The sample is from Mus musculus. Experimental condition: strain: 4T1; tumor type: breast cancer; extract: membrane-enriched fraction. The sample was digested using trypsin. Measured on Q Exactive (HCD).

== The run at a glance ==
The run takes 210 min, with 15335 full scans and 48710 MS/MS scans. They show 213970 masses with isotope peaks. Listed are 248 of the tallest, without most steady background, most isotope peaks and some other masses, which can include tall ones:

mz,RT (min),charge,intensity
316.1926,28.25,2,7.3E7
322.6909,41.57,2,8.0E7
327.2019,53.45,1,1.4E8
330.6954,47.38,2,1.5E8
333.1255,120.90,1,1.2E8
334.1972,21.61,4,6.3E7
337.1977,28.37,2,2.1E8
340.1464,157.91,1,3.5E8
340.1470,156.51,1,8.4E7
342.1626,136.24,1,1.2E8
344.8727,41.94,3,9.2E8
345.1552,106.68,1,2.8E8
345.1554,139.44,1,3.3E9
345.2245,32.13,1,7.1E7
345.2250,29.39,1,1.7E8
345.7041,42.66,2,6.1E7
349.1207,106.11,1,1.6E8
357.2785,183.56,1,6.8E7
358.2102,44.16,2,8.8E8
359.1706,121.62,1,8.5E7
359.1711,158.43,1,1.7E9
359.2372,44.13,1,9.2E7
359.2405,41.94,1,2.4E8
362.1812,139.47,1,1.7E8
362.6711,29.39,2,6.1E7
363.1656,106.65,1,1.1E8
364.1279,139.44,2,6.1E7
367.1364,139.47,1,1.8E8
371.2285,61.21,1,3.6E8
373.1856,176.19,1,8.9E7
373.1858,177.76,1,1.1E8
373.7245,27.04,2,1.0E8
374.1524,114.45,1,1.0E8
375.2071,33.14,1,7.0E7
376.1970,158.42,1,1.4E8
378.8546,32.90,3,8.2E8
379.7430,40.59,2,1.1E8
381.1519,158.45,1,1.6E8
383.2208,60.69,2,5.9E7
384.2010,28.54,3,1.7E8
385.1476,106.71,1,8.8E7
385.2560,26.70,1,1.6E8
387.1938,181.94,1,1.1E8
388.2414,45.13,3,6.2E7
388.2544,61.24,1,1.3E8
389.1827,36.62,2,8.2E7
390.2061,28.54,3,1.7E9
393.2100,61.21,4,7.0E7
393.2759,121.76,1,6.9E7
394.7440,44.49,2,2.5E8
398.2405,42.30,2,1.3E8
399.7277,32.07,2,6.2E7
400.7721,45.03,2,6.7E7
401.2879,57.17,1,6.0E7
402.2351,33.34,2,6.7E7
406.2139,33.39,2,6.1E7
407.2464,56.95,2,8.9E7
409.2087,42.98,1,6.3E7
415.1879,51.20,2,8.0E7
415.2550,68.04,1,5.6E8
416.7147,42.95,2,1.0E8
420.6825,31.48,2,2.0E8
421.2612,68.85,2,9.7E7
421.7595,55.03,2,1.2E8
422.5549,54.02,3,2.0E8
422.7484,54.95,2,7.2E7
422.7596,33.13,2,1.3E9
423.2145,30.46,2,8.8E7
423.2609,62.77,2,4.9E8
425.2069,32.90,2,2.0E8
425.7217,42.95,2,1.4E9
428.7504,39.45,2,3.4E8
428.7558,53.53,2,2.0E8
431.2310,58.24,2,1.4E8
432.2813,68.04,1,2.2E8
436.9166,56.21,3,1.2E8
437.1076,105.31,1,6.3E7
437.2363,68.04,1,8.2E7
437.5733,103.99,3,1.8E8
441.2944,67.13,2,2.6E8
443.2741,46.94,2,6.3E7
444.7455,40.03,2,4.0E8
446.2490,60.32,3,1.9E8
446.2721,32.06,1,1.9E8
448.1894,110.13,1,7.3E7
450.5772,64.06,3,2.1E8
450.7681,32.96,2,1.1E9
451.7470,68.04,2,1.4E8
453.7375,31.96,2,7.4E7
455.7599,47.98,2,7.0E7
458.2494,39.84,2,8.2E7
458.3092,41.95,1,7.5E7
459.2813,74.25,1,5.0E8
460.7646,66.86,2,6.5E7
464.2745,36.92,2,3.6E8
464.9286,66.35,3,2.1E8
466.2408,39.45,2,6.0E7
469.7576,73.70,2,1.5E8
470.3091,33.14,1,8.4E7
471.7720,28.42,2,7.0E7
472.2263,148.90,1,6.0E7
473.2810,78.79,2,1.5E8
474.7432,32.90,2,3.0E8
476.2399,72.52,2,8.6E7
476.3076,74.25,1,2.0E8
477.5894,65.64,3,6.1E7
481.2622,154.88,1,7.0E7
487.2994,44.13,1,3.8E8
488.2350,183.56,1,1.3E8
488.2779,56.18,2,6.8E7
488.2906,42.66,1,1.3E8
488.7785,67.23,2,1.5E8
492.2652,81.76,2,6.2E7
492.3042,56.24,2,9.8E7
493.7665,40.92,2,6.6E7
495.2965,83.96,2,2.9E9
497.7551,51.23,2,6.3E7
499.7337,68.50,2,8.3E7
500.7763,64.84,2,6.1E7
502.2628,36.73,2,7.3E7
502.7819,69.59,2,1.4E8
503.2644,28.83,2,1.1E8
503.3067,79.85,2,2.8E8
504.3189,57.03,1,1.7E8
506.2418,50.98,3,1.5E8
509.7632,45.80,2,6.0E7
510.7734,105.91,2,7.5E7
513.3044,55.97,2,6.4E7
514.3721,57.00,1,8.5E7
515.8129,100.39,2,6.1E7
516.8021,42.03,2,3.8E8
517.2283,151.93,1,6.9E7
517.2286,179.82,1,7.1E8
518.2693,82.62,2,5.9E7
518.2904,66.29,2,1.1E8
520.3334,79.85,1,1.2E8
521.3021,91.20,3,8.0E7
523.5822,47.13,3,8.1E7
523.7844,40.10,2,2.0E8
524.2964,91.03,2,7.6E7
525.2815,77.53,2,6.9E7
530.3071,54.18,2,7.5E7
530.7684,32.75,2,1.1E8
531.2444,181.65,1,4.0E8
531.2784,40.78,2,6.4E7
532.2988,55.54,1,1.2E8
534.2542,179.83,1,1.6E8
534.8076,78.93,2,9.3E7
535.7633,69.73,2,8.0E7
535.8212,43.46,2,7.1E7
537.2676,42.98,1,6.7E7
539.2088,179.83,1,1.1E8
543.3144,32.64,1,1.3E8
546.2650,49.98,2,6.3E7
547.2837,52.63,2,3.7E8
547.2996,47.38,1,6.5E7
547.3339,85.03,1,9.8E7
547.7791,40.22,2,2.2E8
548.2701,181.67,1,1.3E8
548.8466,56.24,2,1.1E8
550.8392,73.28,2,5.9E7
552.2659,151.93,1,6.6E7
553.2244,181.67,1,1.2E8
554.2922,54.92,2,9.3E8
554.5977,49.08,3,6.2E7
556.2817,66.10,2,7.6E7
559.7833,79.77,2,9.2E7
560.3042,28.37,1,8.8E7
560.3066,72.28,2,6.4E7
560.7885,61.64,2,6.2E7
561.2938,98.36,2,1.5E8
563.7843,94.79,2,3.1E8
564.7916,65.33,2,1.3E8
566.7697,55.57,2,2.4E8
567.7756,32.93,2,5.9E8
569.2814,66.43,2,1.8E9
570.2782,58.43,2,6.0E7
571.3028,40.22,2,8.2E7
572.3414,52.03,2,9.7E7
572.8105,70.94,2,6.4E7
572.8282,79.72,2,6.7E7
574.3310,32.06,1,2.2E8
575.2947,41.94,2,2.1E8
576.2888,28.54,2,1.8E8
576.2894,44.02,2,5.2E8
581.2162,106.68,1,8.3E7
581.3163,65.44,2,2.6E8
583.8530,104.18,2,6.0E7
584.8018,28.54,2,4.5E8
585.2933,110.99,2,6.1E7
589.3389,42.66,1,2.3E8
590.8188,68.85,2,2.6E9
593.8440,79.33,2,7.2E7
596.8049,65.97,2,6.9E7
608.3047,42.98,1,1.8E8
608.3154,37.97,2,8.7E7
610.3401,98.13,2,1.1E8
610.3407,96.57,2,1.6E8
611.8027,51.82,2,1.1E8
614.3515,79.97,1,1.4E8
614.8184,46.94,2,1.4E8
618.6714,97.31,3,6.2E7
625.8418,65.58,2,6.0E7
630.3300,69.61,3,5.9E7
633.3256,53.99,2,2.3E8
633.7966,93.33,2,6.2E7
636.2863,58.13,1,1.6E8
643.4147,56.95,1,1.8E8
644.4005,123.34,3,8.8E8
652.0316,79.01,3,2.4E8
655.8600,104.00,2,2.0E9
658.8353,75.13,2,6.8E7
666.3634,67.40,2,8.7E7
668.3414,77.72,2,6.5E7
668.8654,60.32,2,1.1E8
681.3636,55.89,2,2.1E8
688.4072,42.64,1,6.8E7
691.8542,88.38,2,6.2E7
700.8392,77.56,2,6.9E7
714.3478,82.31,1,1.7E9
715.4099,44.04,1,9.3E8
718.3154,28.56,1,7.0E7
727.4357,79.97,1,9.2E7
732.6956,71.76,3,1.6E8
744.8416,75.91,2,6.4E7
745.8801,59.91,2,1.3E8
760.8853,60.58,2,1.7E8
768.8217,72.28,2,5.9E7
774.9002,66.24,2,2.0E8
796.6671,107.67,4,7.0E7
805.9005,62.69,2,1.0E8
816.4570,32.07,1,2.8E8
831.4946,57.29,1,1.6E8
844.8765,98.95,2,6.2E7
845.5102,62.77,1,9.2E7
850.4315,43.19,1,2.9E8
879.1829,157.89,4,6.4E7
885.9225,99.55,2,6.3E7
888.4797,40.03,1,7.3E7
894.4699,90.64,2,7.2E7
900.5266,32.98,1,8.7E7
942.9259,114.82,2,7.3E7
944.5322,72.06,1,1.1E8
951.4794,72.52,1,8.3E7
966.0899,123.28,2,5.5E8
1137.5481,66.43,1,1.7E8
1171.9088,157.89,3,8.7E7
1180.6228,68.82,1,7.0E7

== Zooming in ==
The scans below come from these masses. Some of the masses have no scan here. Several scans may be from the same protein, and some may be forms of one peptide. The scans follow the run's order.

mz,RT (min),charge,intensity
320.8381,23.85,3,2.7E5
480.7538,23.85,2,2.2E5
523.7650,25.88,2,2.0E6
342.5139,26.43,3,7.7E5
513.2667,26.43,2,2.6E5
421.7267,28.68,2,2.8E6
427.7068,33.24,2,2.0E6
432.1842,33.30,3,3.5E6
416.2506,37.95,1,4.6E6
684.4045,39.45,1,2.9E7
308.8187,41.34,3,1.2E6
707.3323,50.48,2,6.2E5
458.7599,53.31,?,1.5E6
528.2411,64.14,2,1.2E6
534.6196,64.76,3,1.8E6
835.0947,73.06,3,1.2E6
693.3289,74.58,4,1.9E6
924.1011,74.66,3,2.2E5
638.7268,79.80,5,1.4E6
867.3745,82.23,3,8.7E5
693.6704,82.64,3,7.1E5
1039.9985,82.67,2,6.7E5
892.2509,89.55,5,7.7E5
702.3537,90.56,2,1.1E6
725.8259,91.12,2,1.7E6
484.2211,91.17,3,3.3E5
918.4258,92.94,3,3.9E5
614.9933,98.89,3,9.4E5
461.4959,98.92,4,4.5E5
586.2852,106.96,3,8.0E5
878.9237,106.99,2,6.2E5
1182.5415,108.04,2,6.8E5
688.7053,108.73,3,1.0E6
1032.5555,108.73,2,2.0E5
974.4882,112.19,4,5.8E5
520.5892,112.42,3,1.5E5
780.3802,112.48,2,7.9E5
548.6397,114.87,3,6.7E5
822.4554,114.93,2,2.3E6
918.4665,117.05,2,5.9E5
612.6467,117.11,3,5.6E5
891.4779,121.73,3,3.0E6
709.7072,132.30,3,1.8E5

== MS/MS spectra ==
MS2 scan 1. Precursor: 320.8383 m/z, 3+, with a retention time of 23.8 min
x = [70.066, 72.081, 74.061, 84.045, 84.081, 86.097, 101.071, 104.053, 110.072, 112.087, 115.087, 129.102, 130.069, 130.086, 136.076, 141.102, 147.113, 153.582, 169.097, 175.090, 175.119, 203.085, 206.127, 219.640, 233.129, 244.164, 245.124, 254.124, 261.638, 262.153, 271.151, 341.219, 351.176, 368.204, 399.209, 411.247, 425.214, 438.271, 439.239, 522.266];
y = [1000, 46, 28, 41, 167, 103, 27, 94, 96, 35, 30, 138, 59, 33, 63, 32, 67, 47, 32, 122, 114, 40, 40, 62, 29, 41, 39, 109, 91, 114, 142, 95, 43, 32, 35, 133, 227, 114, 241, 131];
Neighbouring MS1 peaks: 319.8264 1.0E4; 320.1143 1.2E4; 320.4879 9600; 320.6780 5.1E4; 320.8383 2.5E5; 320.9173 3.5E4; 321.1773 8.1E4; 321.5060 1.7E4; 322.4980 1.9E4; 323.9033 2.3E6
First choice: NRPAPYSR
Reliability: confident, 99%
Matched peaks:
70.07 → P immonium
112.09 → R-NH3 immonium
136.08 → Y immonium
141.10 → internal PA-CO
169.10 → internal PA
175.12 → y1+
245.12 → y2-NH3+
254.12 → b2-NH3+
261.64 → y4++
262.15 → y2+
271.15 → b2+
351.18 → b3-NH3+
368.20 → b3+
411.25 → a4+
425.21 → y3+
439.24 → b4+
522.27 → y4+

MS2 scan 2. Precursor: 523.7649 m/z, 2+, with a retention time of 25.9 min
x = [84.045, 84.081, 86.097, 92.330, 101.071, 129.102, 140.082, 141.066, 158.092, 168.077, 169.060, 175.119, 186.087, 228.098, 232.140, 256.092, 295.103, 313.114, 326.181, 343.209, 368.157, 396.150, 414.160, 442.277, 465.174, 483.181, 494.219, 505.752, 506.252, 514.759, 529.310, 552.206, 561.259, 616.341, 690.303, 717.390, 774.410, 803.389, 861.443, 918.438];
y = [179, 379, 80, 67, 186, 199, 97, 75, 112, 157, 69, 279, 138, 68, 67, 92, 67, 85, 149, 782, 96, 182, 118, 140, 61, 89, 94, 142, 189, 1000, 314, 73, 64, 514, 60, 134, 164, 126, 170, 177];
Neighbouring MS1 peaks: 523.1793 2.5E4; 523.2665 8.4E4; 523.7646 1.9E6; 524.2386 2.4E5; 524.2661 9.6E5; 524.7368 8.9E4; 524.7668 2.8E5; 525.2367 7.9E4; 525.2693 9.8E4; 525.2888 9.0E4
First choice: QGSGTSSVPAR
Reliability: confident, 99%
Matched peaks:
84.05 → Q-NH3 immonium
101.07 → a1+
158.09 → a2+
168.08 → b2-H2O+
169.06 → b2-NH3+
175.12 → y1+
186.09 → b2+
256.09 → b3-NH3+
313.11 → b4-NH3+
326.18 → y3-NH3+
343.21 → y3+
414.16 → b5-NH3+
442.28 → y4+
514.76 → prec-H2O++
529.31 → y5+
616.34 → y6+
717.39 → y7+
774.41 → y8+
861.44 → y9+

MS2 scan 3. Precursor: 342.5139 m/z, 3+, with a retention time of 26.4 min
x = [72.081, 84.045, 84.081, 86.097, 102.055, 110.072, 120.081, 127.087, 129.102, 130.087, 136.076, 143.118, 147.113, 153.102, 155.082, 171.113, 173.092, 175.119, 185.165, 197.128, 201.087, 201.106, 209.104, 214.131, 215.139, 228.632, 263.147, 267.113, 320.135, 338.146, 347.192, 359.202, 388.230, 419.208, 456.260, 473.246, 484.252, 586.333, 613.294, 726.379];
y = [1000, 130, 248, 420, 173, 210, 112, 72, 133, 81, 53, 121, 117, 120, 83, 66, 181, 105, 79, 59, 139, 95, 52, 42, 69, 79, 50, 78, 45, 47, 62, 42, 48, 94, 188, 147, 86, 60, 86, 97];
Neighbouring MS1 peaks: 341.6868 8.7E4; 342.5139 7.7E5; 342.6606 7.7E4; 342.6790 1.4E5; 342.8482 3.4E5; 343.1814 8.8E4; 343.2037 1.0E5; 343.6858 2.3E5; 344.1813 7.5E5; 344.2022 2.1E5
First choice: VAEIEHAEK
Reliability: confident, 99%
Matched peaks:
72.08 → V immonium
84.05 → E-H2O immonium
84.08 → K-NH3 immonium
86.10 → L/I immonium
102.06 → E immonium
110.07 → H immonium
129.10 → y1-H2O+
130.09 → y1-NH3+
143.12 → a2+
147.11 → y1+
153.10 → b2-H2O+
171.11 → b2+
173.09 → internal AE-CO
201.09 → internal AE
209.10 → internal HA
320.14 → internal EHA-H2O
338.15 → internal EHA
347.19 → y3+
419.21 → y7-H2O++
484.25 → y4+
613.29 → y5+
726.38 → y6+

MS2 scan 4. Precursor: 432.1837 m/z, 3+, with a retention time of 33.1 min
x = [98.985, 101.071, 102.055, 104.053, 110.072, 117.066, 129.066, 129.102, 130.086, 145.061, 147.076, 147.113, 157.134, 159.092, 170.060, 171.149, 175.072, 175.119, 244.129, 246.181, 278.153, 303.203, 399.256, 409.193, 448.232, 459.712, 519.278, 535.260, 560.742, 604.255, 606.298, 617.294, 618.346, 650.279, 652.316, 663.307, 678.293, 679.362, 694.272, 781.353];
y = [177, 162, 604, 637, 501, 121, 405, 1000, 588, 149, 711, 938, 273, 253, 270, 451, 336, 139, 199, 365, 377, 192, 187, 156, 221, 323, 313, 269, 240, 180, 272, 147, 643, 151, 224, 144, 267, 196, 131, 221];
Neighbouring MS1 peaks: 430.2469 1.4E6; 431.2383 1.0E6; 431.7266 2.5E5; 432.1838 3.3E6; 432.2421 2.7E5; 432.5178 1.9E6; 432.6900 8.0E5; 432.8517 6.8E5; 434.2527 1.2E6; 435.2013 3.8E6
First choice: SSSDHEATAMMK
Reliability: fairly confident, 90%
Matched peaks:
102.06 → E immonium
104.05 → M immonium
110.07 → H immonium
129.10 → y1-H2O+
130.09 → y1-NH3+
147.08 → a2+
147.11 → y1+
175.07 → b2+
244.13 → internal ATA
278.15 → y2+
409.19 → y3+
459.71 → y8++
560.74 → y10++
604.26 → y11++
652.32 → y6+
781.35 → y7+

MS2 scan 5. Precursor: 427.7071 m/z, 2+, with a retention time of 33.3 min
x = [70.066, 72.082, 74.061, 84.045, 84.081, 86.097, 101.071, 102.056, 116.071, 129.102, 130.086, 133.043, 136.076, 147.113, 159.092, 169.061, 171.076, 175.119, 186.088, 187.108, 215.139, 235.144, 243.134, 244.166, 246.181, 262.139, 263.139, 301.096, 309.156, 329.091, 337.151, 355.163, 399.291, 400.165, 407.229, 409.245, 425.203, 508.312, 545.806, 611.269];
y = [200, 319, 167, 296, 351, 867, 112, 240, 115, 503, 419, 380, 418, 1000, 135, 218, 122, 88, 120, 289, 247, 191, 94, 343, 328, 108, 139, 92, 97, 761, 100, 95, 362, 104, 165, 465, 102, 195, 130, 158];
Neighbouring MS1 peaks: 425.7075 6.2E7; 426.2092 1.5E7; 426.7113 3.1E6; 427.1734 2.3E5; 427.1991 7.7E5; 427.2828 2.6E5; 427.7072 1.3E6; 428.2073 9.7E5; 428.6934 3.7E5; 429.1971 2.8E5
First choice: EGC[Carbamidomethyl]VYVK
Reliability: confident, 99%
Matched peaks:
72.08 → V immonium
84.05 → E-H2O immonium
84.08 → K-NH3 immonium
102.06 → a1+
129.10 → y1-H2O+
130.09 → y1-NH3+
133.04 → C(cam) immonium
136.08 → Y immonium
147.11 → y1+
169.06 → b2-H2O+
235.14 → internal VY-CO
246.18 → y2+
263.14 → internal VY
329.09 → b3-H2O+
409.25 → y3+
508.31 → y4+

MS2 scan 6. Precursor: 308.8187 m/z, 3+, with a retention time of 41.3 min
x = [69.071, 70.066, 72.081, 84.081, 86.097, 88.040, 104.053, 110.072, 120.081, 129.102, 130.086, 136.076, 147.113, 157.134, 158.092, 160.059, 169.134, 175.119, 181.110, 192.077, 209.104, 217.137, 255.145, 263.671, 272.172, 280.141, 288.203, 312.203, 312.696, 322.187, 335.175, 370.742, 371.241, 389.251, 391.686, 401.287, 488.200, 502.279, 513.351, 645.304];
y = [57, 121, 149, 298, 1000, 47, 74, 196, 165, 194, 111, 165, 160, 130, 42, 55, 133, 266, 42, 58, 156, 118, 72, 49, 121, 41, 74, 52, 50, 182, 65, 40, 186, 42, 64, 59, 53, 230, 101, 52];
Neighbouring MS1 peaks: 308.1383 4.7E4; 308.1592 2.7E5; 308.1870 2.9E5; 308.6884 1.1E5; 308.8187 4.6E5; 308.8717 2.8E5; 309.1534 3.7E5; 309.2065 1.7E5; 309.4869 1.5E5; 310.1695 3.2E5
First choice: AAHYFGMK
Reliability: confident, 99%
Matched peaks:
84.08 → K-NH3 immonium
104.05 → M immonium
110.07 → H immonium
120.08 → F immonium
129.10 → y1-H2O+
130.09 → y1-NH3+
136.08 → Y immonium
147.11 → y1+
280.14 → b3+
335.18 → y3+
391.69 → y6++
645.30 → y5+

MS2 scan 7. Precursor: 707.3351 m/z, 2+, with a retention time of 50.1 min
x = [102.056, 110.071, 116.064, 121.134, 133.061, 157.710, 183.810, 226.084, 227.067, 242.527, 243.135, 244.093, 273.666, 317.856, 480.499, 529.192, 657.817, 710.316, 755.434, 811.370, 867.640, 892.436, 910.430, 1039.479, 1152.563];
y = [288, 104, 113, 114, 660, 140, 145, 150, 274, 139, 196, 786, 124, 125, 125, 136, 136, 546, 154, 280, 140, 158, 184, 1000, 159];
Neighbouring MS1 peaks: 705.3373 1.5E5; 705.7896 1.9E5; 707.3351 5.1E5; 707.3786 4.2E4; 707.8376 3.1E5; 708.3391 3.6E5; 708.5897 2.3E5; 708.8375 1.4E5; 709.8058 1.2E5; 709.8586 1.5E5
First choice: SGTNNHVTVEIEN
Reliability: confident, 99%
Matched peaks:
102.06 → E immonium
110.07 → H immonium
133.06 → y1+
243.14 → internal EI
244.09 → y2-H2O+
710.32 → b7+
811.37 → b8+
892.44 → b9-H2O+
910.43 → b9+
1039.48 → b10+
1152.56 → b11+

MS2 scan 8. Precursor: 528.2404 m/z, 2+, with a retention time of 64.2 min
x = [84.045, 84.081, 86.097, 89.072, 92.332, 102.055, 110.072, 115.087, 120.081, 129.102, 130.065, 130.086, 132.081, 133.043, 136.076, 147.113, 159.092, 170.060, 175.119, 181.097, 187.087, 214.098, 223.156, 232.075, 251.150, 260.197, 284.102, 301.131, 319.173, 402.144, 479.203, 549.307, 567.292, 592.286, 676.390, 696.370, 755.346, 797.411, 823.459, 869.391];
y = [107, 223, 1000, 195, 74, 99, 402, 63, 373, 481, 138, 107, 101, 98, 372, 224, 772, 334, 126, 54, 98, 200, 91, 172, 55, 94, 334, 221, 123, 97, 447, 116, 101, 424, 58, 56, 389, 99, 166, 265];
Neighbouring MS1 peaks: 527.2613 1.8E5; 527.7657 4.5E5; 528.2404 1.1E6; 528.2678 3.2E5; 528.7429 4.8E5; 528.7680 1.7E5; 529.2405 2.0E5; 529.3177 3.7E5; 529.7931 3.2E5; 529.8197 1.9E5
First choice: WNYLC[Carbamidomethyl]SGR
Reliability: confident, 99%
Matched peaks:
86.10 → L/I immonium
133.04 → C(cam) immonium
136.08 → Y immonium
159.09 → W immonium
175.12 → y1+
284.10 → b2-NH3+
301.13 → b2+
319.17 → y3+
479.20 → y4+
592.29 → y5+
755.35 → y6+
869.39 → y7+

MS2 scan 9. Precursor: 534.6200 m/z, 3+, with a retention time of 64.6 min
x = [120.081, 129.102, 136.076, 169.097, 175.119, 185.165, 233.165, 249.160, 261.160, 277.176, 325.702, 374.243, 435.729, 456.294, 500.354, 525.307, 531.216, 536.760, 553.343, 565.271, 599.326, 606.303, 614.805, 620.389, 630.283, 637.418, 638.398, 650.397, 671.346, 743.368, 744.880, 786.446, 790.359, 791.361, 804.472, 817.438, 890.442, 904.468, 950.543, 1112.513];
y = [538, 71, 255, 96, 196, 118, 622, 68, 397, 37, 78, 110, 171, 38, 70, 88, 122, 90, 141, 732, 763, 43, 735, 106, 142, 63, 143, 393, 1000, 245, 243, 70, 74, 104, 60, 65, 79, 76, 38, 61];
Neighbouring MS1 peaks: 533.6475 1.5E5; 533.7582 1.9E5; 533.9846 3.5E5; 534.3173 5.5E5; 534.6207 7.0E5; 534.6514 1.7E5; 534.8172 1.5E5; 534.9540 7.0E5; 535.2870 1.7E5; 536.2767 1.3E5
First choice: LFLVGSDRDPQQAR
Reliability: confident, 99%
Matched peaks:
120.08 → F immonium
175.12 → y1+
233.17 → a2+
261.16 → b2+
374.24 → b3+
435.73 → y7++
536.76 → y9++
565.27 → y10++
599.33 → y5+
606.30 → b11-NH3++
614.81 → y11++
671.35 → y12++
744.88 → y13++
1112.51 → y10-NH3+

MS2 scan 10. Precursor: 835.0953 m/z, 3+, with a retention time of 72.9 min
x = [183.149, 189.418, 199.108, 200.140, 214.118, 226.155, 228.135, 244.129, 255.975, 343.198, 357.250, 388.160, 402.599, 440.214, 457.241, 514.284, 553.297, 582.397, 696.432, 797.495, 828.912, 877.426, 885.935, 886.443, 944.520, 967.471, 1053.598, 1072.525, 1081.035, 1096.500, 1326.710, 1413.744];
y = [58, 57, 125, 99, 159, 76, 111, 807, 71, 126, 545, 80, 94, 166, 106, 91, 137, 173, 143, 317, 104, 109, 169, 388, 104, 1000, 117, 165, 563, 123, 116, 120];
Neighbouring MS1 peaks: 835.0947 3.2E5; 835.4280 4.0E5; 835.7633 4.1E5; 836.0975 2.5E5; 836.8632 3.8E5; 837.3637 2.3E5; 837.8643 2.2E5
First choice: SGVVNIYNQDSC[Carbamidomethyl]LQQTNPKPIK
Reliability: confident, 99%
Matched peaks:
200.14 → internal NI-CO
214.12 → internal VN
226.16 → internal PK
228.14 → internal NI
244.13 → b3+
343.20 → b4+
357.25 → y3+
440.21 → b5-NH3+
457.24 → b5+
553.30 → b6-NH3+
582.40 → y5+
696.43 → y6+
797.50 → y7+
828.91 → y14++
877.43 → y15-NH3++
885.94 → y15++
967.47 → y16++
1053.60 → y9+
1072.53 → b10-H2O+
1081.04 → y18++
1326.71 → y11+
1413.74 → y12+

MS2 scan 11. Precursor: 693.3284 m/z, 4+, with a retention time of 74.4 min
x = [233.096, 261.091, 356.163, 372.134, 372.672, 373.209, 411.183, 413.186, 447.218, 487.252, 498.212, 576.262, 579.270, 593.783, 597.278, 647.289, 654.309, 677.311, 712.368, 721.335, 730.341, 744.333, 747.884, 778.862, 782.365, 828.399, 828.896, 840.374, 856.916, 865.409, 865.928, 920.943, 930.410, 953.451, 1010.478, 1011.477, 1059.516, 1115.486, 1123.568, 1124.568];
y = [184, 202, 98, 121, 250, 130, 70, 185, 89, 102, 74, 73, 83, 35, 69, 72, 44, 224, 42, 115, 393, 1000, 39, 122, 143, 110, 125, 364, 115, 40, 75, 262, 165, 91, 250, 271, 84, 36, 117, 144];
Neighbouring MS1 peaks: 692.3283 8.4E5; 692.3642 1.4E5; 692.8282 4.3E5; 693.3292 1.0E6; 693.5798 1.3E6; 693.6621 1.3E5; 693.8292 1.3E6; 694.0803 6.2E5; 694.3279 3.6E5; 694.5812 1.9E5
First choice: C[Carbamidomethyl]LHSVGQPLTGHGDPVGQWPC[Carbamidomethyl]NPEK
Reliability: confident, 99%
Matched peaks:
372.13 → internal PC[Carbamidomethyl]N
372.67 → y6++
373.21 → y3+
411.18 → b3+
487.25 → y4+
498.21 → b4+
579.27 → b5-H2O+
597.28 → b5+
647.29 → y5+
654.31 → b6+
721.34 → b14-H2O++
730.34 → b14++
744.33 → y6+
778.86 → b15++
782.37 → b7+
828.40 → b16++
828.90 → b16++ isotope
856.92 → b17++
920.94 → b18++
930.41 → y7+
1115.49 → y9+

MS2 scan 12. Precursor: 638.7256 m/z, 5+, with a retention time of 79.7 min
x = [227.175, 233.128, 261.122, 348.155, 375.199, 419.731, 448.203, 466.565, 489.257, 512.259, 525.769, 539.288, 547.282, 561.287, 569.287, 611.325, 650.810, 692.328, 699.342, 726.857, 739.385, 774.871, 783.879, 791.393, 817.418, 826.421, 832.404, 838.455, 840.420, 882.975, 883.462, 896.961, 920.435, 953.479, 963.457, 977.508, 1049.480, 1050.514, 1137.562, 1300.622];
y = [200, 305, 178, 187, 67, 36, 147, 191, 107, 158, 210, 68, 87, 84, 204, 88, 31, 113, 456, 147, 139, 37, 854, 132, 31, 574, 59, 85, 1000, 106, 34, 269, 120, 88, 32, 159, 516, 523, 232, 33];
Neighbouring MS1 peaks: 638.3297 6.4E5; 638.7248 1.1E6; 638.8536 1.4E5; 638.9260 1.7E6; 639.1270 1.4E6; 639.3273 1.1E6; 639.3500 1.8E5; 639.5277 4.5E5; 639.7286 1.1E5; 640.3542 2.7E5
First choice: RPEIPTEQSREENLIPYSPDVQVHAER
Reliability: confident, 99%
Matched peaks:
233.13 → internal PY-CO
261.12 → internal PY
348.16 → internal PYS
375.20 → y3+
419.73 → y7++
466.57 → y12+++
512.26 → y4+
525.77 → y9++
569.29 → y10++
611.33 → y5+
699.34 → y12++
726.86 → b12++
739.39 → y6+
774.87 → b13-H2O++
783.88 → b13++
838.46 → y7+
840.42 → b14++
896.96 → b15++
953.48 → y8+
1137.56 → y10+
1300.62 → y11+
Likely also present: LIEEVMIGEDK [z=2] - b2+ 227.18, y4+ 448.20, y5+ 561.29, y6+ 692.33, y7+ 791.39, y8+ 920.44, y9+ 1049.48

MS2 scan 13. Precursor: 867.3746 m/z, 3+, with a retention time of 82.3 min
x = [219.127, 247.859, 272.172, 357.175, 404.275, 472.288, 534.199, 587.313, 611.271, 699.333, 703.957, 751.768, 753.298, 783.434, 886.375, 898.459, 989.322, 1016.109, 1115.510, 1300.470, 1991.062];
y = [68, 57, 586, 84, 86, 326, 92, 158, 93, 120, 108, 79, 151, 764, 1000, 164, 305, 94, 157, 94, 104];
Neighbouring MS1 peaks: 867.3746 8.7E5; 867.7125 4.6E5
First choice: NLEEAAAEPGGGGGGGC[Carbamidomethyl]GC[Carbamidomethyl]DPVDSIPR at M+1
Reliability: fairly confident, 85%
Matched peaks:
272.17 → y2+
357.18 → b3+
472.29 → y4+
587.31 → y5+
611.27 → b6-NH3+
699.33 → b7+
783.43 → y7+
886.38 → y19++
898.46 → y8+
1115.51 → y10+

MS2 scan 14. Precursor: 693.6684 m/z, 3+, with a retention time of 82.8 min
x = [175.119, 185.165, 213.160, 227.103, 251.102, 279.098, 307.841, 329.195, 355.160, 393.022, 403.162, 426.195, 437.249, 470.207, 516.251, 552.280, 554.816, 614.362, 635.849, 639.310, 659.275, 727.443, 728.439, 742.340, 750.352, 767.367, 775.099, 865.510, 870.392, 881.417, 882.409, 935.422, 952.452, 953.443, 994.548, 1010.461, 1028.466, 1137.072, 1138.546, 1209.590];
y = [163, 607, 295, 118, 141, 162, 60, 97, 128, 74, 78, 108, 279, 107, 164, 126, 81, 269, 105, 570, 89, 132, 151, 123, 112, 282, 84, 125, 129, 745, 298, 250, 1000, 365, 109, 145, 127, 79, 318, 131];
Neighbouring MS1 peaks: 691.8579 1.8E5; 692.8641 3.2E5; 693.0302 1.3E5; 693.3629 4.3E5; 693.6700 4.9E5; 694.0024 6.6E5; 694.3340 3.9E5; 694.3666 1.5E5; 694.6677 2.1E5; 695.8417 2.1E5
First choice: LVGMDPEQASVANQSDYVR
Reliability: confident, 99%
Matched peaks:
175.12 → y1+
185.17 → a2+
213.16 → b2+
227.10 → internal PE
251.10 → internal DY-CO
279.10 → internal DY
355.16 → internal PEQ
403.16 → internal VGMD
426.20 → internal PEQA
437.25 → y3+
516.25 → b5+
552.28 → y4+
639.31 → y5+
742.34 → b7+
750.35 → y6-NH3+
767.37 → y6+
870.39 → b8+
881.42 → y7+
935.42 → y8-NH3+
952.45 → y8+
1010.46 → b10-H2O+
1028.47 → b10+
1138.55 → y10+
1209.59 → y11+

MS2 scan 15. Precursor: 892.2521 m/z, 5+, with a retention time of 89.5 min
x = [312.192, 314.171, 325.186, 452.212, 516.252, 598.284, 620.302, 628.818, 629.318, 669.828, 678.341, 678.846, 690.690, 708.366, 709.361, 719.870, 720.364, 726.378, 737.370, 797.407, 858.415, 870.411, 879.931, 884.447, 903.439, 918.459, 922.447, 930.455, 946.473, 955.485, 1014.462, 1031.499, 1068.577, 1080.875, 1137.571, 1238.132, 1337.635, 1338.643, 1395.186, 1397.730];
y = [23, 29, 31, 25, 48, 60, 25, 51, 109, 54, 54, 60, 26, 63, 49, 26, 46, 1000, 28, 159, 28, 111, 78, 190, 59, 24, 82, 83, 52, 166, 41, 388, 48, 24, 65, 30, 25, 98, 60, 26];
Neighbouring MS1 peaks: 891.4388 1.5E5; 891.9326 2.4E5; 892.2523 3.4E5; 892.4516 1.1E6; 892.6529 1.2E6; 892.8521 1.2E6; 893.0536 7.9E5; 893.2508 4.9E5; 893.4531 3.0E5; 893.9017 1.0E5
First choice: not identified

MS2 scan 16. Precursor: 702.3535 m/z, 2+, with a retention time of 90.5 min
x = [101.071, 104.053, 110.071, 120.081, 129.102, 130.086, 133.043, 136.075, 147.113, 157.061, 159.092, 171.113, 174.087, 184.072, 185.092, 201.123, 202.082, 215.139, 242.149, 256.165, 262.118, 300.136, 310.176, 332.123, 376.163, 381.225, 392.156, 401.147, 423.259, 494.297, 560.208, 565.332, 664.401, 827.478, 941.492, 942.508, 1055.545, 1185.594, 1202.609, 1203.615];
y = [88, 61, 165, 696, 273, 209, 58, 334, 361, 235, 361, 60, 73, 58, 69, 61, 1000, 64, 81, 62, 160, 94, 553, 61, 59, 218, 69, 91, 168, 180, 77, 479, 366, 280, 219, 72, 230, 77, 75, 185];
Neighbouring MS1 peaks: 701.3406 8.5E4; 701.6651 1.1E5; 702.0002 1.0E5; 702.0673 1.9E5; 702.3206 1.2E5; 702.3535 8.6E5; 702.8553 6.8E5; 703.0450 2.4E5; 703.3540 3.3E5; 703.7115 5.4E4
First choice: SNFNNYVAAIYK
Reliability: confident, 99%
Matched peaks:
120.08 → F immonium
129.10 → y1-H2O+
130.09 → y1-NH3+
136.08 → Y immonium
147.11 → y1+
171.11 → internal VA
174.09 → a2+
184.07 → b2-H2O+
202.08 → b2+
242.15 → internal VAA
256.17 → internal AAI
262.12 → internal NF
310.18 → y2+
332.12 → b3-NH3+
376.16 → internal NFN
392.16 → internal NNY
423.26 → y3+
494.30 → y4+
560.21 → b5-NH3+
565.33 → y5+
664.40 → y6+
1055.55 → y9+
1185.59 → y10-NH3+
1202.61 → y10+

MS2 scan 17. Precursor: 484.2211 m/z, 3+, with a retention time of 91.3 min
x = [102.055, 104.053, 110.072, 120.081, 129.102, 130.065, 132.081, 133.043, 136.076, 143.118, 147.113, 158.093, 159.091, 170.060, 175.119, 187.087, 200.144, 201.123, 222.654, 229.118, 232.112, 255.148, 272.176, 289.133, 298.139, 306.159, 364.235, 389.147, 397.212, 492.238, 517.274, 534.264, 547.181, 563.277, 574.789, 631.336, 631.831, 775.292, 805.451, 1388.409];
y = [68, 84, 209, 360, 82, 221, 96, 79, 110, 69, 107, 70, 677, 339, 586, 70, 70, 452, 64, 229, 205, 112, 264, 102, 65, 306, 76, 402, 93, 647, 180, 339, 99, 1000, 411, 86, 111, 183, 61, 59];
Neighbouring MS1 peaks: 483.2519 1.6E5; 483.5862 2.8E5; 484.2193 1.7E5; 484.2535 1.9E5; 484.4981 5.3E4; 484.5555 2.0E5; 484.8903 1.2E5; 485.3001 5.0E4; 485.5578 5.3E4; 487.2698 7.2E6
First choice: VEC[Carbamidomethyl]VGDDIAWMR
Reliability: confident, 99%
Matched peaks:
102.06 → E immonium
104.05 → M immonium
133.04 → C(cam) immonium
158.09 → y1-NH3+
159.09 → W immonium
175.12 → y1+
201.12 → a2+
229.12 → b2+
289.13 → y2-NH3+
306.16 → y2+
389.15 → b3+
492.24 → y3+
563.28 → y4+
775.29 → b7+

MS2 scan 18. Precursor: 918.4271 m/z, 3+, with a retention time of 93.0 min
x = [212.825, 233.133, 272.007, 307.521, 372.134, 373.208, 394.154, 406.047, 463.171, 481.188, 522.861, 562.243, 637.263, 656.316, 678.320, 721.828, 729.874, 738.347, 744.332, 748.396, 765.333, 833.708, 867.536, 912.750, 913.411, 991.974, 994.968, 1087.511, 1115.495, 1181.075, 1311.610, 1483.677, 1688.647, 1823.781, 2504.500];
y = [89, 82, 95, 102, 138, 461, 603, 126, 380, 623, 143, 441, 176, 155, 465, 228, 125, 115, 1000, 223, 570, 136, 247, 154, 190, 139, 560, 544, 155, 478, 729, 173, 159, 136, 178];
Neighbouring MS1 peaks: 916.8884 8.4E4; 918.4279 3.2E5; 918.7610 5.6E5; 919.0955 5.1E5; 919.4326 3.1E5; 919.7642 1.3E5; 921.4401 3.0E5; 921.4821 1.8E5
First choice: C[Pyro-carbamidomethyl]LHSVGQPLTGHGDPVGQWPC[Carbamidomethyl]NPEK
Reliability: tentative, 40%
Matched peaks:
372.13 → internal PC[Carbamidomethyl]N
373.21 → y3+
394.15 → b3+
463.17 → b4-H2O+
481.19 → b4+
562.24 → b5-H2O+
656.32 → y11++
721.83 → b14++
744.33 → y6+
765.33 → b7+
912.75 → prec-NH3+++
994.97 → y18++
1087.51 → y20++
1115.50 → y9+
1311.61 → y11+
1483.68 → y13+

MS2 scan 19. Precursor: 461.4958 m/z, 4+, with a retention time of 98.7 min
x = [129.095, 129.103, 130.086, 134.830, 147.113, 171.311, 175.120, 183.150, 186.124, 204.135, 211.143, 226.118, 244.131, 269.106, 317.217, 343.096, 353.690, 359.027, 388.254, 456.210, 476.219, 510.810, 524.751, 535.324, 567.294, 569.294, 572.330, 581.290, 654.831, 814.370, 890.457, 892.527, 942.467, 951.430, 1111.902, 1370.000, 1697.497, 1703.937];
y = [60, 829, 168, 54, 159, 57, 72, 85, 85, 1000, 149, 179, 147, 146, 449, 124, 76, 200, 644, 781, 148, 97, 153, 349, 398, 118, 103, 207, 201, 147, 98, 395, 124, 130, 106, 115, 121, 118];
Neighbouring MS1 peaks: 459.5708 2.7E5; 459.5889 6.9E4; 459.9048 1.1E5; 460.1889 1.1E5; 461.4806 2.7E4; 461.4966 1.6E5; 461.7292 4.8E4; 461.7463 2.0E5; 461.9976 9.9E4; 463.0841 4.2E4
First choice: KDPDINMHPLFFALGK
Reliability: confident, 99%
Matched peaks:
129.10 → y1-H2O+
130.09 → y1-NH3+
147.11 → y1+
183.15 → internal PL-CO
186.12 → y2-H2O+
204.14 → y2+
211.14 → internal PL
226.12 → b2-H2O+
244.13 → b2+
269.11 → internal MH
317.22 → y3+
388.25 → y4+
456.21 → b4+
476.22 → b8++
524.75 → b9++
535.32 → y5+
569.29 → b5+
581.29 → b10++
654.83 → b11++
814.37 → b7+
892.53 → y8+
951.43 → b8+

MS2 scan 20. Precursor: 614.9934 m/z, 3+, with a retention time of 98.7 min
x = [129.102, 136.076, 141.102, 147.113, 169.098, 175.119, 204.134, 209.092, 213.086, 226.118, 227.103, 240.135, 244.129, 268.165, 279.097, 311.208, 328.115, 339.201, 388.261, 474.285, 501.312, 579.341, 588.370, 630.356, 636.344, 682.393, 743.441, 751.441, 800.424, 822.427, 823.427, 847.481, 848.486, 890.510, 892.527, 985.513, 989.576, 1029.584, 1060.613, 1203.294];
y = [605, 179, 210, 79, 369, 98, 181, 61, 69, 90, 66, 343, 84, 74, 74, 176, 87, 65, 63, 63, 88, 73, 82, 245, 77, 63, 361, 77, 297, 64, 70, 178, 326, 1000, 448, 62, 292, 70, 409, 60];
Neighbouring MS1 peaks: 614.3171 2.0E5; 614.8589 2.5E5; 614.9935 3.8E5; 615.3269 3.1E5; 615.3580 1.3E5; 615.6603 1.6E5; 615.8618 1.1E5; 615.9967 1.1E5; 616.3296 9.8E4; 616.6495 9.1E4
Same neutral mass as scan 19, in a different charge state and at about the same time. Shared peaks include that scan's b2+, y1+, y2+, y4+ and y8+.
First choice: KDPDINMHPLFFALGK
Reliability: confident, 99%
Matched peaks:
129.10 → y1-H2O+
147.11 → y1+
204.13 → y2+
226.12 → b2-H2O+
227.10 → b2-NH3+
244.13 → b2+
268.17 → y5++
328.12 → internal DPD
388.26 → y4+
682.39 → y6+
800.42 → y14++
892.53 → y8+
1029.58 → y9+

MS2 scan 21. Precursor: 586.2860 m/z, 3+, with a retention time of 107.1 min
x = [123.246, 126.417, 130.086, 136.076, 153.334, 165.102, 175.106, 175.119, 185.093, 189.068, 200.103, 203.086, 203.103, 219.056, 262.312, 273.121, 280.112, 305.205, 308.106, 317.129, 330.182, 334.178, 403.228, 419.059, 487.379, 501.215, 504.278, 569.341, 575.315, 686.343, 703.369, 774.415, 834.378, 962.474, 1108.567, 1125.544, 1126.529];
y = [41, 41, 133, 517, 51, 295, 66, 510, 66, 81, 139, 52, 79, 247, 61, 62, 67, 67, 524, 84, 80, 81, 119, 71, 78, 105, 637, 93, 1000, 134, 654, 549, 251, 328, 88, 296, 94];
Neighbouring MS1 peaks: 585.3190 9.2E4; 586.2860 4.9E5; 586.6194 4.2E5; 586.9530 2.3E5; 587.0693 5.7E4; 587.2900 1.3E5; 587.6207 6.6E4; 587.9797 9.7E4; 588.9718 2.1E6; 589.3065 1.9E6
First choice: TTGMGAIYGMAQATIDR
Reliability: confident, 99%
Matched peaks:
136.08 → Y immonium
175.11 → a2+
175.12 → y1+
185.09 → b2-H2O+
189.07 → internal GM
200.10 → internal AQ
203.09 → internal MA
203.10 → b2+
273.12 → y2-NH3+
317.13 → internal GMGA
334.18 → internal IYG
403.23 → y3+
501.22 → b6-H2O+
504.28 → y4+
575.32 → y5+
686.34 → y6-NH3+
703.37 → y6+
774.42 → y7+
834.38 → b9-H2O+
962.47 → y9+
1125.54 → y10+

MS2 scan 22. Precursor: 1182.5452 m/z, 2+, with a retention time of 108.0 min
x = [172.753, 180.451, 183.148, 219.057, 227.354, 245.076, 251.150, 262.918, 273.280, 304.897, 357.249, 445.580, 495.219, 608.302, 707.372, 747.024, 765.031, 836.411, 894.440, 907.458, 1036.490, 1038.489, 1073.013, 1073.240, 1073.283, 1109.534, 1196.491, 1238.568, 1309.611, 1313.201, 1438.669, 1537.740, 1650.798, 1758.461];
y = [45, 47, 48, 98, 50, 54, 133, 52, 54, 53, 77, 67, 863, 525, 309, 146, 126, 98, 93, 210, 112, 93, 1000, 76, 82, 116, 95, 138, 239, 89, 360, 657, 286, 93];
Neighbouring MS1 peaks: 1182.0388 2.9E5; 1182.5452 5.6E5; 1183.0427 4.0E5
First choice: ENASPAPGTTAEEAMSRGPPPAPE
Reliability: tentative, 60%
Matched peaks:
907.46 → y9+
1038.49 → y10+
1109.53 → y11+
1238.57 → y12+
1438.67 → y14+

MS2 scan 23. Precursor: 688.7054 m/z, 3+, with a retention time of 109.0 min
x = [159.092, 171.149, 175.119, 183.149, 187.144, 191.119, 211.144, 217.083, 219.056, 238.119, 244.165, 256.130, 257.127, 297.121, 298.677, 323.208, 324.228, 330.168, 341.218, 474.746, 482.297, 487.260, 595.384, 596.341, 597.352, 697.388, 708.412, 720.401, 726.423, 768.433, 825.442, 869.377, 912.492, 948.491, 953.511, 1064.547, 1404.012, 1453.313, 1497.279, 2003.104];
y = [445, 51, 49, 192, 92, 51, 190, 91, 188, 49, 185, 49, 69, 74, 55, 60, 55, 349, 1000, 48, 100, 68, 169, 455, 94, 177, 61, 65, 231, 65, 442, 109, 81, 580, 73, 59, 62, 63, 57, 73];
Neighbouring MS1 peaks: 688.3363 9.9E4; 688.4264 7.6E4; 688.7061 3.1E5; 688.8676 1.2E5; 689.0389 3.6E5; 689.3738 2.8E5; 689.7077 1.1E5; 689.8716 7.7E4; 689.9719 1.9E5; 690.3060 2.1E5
First choice: PLLTGLMWAQQGATPGTPPK
Reliability: confident, 99%
Matched peaks:
159.09 → W immonium
183.15 → a2+
211.14 → b2+
238.12 → internal TPG-H2O
244.17 → y2+
256.13 → internal TPG
257.13 → internal QQ
298.68 → y6++
323.21 → y3-H2O+
324.23 → b3+
341.22 → y3+
482.30 → b5+
595.38 → b6+
596.34 → y6+
697.39 → y7+
708.41 → b7-H2O+
726.42 → b7+
768.43 → y8+
825.44 → y9+
912.49 → b8+
953.51 → y10+
1064.55 → y11-NH3+

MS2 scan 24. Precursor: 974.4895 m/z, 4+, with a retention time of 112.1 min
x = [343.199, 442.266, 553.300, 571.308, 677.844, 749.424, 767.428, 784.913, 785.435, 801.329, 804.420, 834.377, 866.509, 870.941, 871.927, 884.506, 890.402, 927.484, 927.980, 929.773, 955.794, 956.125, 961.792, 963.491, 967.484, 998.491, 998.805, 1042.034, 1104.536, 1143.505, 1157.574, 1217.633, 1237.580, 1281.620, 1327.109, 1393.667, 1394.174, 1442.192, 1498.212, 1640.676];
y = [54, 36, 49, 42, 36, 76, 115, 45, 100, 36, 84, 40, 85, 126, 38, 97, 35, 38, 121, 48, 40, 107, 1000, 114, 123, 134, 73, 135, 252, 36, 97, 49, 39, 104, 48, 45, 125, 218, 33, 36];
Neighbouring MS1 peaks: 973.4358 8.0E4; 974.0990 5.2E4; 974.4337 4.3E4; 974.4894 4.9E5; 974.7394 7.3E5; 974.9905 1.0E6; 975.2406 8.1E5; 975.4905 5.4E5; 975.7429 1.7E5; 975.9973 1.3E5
First choice: TLQVETLVQPPESC[Carbamidomethyl]TESAAIGDTLHIHYTGSLVDGR
Reliability: fairly confident, 90%
Matched peaks:
343.20 → b3+
442.27 → b4+
553.30 → b5-H2O+
571.31 → b5+
677.84 → y12++
767.43 → b7-H2O+
784.91 → y14++
785.44 → b7+
804.42 → y8+
866.51 → b8-H2O+
870.94 → y16++
884.51 → b8+
927.48 → y17++
961.79 → y27+++
967.48 → y9+
1042.03 → y20++
1104.54 → y10+
1217.63 → y11+
1393.67 → y26++
1394.17 → y26++ isotope
1442.19 → y27++

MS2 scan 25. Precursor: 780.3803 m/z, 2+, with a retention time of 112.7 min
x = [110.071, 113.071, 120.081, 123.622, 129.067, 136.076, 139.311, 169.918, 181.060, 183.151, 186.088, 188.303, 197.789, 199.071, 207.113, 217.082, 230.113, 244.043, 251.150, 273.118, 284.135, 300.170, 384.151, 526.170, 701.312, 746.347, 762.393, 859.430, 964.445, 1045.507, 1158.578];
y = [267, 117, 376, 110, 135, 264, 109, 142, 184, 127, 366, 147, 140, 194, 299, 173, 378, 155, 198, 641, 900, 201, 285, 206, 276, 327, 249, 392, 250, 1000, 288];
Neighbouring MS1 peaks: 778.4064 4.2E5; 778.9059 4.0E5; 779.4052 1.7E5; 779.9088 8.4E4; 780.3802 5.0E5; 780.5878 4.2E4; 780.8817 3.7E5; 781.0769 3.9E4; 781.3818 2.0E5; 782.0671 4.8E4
First choice: ESGQLWLDAYLHQ
Reliability: confident, 99%
Matched peaks:
110.07 → H immonium
129.07 → y1-H2O+
136.08 → Y immonium
186.09 → internal GQ
199.07 → b2-H2O+
217.08 → b2+
251.15 → internal LH
273.12 → internal SGQ
284.14 → y2+
300.17 → internal LW
384.15 → b4-H2O+
746.35 → y6+
859.43 → y7+
1045.51 → y8+

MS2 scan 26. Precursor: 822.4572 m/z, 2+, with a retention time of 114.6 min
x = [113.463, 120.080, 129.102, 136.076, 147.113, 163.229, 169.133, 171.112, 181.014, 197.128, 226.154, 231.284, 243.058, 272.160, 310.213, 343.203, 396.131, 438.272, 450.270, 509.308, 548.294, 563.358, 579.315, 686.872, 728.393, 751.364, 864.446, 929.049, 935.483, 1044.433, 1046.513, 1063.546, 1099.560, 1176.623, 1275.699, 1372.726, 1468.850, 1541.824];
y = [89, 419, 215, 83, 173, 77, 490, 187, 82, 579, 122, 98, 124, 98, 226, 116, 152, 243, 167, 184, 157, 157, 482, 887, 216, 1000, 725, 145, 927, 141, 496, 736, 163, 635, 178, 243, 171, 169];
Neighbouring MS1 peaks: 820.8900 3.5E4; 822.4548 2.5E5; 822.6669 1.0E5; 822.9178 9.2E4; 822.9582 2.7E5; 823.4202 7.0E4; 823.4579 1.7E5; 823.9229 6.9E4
First choice: LGTPVLQALGDGDFIK
Reliability: confident, 99%
Matched peaks:
120.08 → F immonium
129.10 → y1-H2O+
147.11 → y1+
169.13 → internal PV-CO
171.11 → b2+
197.13 → internal PV
272.16 → b3+
310.21 → internal PVL
438.27 → internal PVLQ
450.27 → b5-H2O+
509.31 → internal PVLQA
563.36 → b6-H2O+
579.32 → y5+
686.87 → y13++
728.39 → y14-H2O++
751.36 → y7+
864.45 → y8+
935.48 → y9+
1046.51 → y10-NH3+
1063.55 → y10+
1176.62 → y11+
1275.70 → y12+
1372.73 → y13+

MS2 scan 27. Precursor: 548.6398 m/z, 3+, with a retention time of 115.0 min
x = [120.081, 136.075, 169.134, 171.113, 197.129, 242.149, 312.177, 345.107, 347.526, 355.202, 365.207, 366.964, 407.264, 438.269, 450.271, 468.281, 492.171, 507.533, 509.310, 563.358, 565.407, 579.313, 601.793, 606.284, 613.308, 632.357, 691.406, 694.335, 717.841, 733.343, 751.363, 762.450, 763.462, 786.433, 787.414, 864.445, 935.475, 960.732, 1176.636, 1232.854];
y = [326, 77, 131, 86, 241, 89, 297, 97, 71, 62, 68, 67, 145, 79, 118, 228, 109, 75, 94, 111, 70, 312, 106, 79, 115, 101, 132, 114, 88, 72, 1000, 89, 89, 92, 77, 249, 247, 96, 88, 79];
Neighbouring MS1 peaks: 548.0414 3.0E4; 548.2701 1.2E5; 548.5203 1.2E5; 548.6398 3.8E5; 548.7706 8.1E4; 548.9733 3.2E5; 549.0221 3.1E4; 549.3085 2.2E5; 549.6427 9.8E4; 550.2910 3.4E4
The same neutral mass as scan 26, in a different charge state and at about the same time. The peaks in common include scan 26's b2+, y5+, y7+, y8+, y9+ and y11+.
First choice: LGTPVLQALGDGDFIK
Reliability: confident, 99%
Matched peaks:
120.08 → F immonium
169.13 → internal PV-CO
171.11 → b2+
197.13 → internal PV
242.15 → internal LQ
407.26 → y3+
438.27 → internal PVLQ
450.27 → b5-H2O+
468.28 → b5+
509.31 → internal PVLQA
563.36 → b6-H2O+
579.31 → y5+
691.41 → b7-H2O+
694.34 → y6+
733.34 → y7-H2O+
751.36 → y7+
762.45 → b8-H2O+
864.45 → y8+
935.48 → y9+
1176.64 → y11+

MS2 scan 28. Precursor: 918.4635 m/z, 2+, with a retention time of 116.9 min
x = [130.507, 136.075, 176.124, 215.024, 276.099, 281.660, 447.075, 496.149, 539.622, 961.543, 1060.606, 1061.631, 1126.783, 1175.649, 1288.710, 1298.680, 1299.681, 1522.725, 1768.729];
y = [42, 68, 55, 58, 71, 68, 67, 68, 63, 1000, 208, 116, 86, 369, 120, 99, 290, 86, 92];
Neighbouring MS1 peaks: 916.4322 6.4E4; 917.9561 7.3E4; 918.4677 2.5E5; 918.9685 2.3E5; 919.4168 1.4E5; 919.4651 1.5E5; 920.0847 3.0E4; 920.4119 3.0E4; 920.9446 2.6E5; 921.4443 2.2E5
First choice: MESAELDVPIQSIFTR
Reliability: fairly confident, 90%
Matched peaks:
961.54 → y8+
1060.61 → y9+
1175.65 → y10+
1288.71 → y11+

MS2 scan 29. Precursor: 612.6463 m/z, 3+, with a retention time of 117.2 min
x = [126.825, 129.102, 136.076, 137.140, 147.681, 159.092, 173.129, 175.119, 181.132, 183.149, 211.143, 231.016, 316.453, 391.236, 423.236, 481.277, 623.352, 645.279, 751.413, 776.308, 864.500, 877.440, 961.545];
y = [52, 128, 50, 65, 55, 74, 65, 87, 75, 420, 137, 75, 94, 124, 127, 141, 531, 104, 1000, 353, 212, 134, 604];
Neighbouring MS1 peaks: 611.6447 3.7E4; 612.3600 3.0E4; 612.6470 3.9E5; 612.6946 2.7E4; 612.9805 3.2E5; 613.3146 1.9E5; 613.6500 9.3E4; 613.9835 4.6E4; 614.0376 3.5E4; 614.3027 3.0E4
First choice: MESAELDVPIQSIFTR
Reliability: fairly confident, 90%
Matched peaks:
175.12 → y1+
183.15 → internal PI-CO
211.14 → internal PI
423.24 → y3+
481.28 → y8++
623.35 → y5+
751.41 → y6+
776.31 → b7+
864.50 → y7+
961.55 → y8+

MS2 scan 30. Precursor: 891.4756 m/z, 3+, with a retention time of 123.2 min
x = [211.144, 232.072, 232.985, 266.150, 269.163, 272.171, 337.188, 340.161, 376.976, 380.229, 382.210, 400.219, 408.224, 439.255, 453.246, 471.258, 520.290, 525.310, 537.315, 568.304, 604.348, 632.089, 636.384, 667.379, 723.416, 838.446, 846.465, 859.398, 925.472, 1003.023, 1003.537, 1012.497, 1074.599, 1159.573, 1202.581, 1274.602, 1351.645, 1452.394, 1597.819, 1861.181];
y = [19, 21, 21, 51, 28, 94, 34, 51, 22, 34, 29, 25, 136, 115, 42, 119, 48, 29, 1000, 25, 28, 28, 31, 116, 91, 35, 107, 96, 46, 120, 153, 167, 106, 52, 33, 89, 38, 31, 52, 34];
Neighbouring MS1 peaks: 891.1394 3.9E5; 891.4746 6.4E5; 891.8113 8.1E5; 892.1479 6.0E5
First choice: not identified

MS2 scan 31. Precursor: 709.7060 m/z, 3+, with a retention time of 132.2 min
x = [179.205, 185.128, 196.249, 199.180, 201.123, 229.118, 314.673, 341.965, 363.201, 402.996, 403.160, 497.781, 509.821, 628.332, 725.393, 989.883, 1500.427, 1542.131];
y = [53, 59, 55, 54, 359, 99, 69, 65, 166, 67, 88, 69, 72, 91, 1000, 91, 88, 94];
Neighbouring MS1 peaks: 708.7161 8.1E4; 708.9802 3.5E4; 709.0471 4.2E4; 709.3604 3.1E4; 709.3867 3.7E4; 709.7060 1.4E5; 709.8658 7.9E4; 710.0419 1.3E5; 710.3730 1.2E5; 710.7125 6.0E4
First choice: DLTTELSWELTIPPEVQR
Reliability: tentative, 60%
Matched peaks:
201.12 → a2+
229.12 → b2+
314.67 → y5++
363.20 → y6++
403.16 → internal SWE
628.33 → y5+
725.39 → y6+

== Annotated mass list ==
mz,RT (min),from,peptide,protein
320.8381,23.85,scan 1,NRPAPYSR,Alyref (or a close relative)
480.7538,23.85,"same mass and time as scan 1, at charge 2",NRPAPYSR,Alyref (or a close relative)
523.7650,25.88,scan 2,QGSGTSSVPAR,Slco2a1
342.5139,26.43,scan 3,VAEIEHAEK,Cct2
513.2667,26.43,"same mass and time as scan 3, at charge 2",VAEIEHAEK,Cct2
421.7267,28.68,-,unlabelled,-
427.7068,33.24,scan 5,EGC[Carbamidomethyl]VYVK,Lemd3
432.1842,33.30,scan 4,SSSDHEATAMMK,Atad1
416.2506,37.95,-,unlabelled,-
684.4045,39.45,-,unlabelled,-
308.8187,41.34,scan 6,AAHYFGMK,Sgpl1
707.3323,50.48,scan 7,SGTNNHVTVEIEN,Zdhhc20
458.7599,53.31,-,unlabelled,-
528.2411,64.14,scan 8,WNYLC[Carbamidomethyl]SGR,Slco2a1
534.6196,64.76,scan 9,LFLVGSDRDPQQAR,B3gnt3
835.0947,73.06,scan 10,SGVVNIYNQDSC[Carbamidomethyl]LQQTNPKPIK,Utp18
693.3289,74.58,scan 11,C[Carbamidomethyl]LHSVGQPLTGHGDPVGQWPC[Carbamidomethyl]NPEK,Pck2
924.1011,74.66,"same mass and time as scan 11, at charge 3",C[Carbamidomethyl]LHSVGQPLTGHGDPVGQWPC[Carbamidomethyl]NPEK,Pck2
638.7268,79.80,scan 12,RPEIPTEQSREENLIPYSPDVQVHAER,Emc1
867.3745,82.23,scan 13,NLEEAAAEPGGGGGGGC[Carbamidomethyl]GC[Carbamidomethyl]DPVDSIPR at M+1,Lemd3
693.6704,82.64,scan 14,LVGMDPEQASVANQSDYVR,Zdhhc20
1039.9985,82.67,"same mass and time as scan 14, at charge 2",LVGMDPEQASVANQSDYVR,Zdhhc20
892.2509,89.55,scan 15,unlabelled,-
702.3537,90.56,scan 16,SNFNNYVAAIYK,Plpp2
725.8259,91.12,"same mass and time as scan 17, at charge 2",VEC[Carbamidomethyl]VGDDIAWMR,Pck2
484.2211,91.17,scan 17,VEC[Carbamidomethyl]VGDDIAWMR,Pck2
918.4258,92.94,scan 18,C[Pyro-carbamidomethyl]LHSVGQPLTGHGDPVGQWPC[Carbamidomethyl]NPEK (only a guess),"Pck2, if the peptide is right"
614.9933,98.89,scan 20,KDPDINMHPLFFALGK,Fads1
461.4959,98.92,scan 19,KDPDINMHPLFFALGK,Fads1
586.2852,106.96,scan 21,TTGMGAIYGMAQATIDR,Sgpl1
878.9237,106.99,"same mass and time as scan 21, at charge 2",TTGMGAIYGMAQATIDR,Sgpl1
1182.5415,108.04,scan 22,ENASPAPGTTAEEAMSRGPPPAPE (uncertain),"Bag6, if the peptide is right"
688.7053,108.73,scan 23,PLLTGLMWAQQGATPGTPPK,Mogs
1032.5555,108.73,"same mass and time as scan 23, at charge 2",PLLTGLMWAQQGATPGTPPK,Mogs
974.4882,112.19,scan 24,TLQVETLVQPPESC[Carbamidomethyl]TESAAIGDTLHIHYTGSLVDGR,Fkbp11
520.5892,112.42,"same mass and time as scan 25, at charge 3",ESGQLWLDAYLHQ,Fads1
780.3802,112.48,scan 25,ESGQLWLDAYLHQ,Fads1
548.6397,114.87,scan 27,LGTPVLQALGDGDFIK,Pck2
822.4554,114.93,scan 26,LGTPVLQALGDGDFIK,Pck2
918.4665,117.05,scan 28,MESAELDVPIQSIFTR,Thbs1
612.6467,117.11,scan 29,MESAELDVPIQSIFTR,Thbs1
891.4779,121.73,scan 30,unlabelled,-
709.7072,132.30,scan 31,DLTTELSWELTIPPEVQR (uncertain),"Emc1, if the peptide is right"

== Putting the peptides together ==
- Scans 2 and 8: 2 peptides of Solute carrier organic anion transporter family member 2A1 (Slco2a1, Q9EPT5). These scans cover residues 11-21 and 582-589 of its 643 residues.
- Scans 5 and 13: 2 peptides of Inner nuclear membrane protein Man1 (Lemd3, Q9WU40). These scans cover residues 340-366 and 841-847 of its 921 residues.
- Scans 6 and 21: 2 peptides of Sphingosine-1-phosphate lyase 1 (Sgpl1, Q8R0X7). These scans cover residues 248-255 and 519-535 of its 568 residues.
- Scans 7 and 14: 2 peptides of Palmitoyltransferase ZDHHC20 (Zdhhc20, Q5Y5T1). These scans cover residues 311-329 and 368-380 of its 380 residues.
- Scans 11, 17, 26 and 27: 3 peptides of Phosphoenolpyruvate carboxykinase [GTP], mitochondrial (Pck2, Q8BH04). These scans cover residues 194-234 and 323-334 of its 640 residues. Scan 18 may belong here too.
- Scans 19, 20 and 25: 2 peptides of Acyl-CoA (8-3)-desaturase (Fads1, Q920L1). These scans cover residues 231-246 and 435-447 of its 447 residues.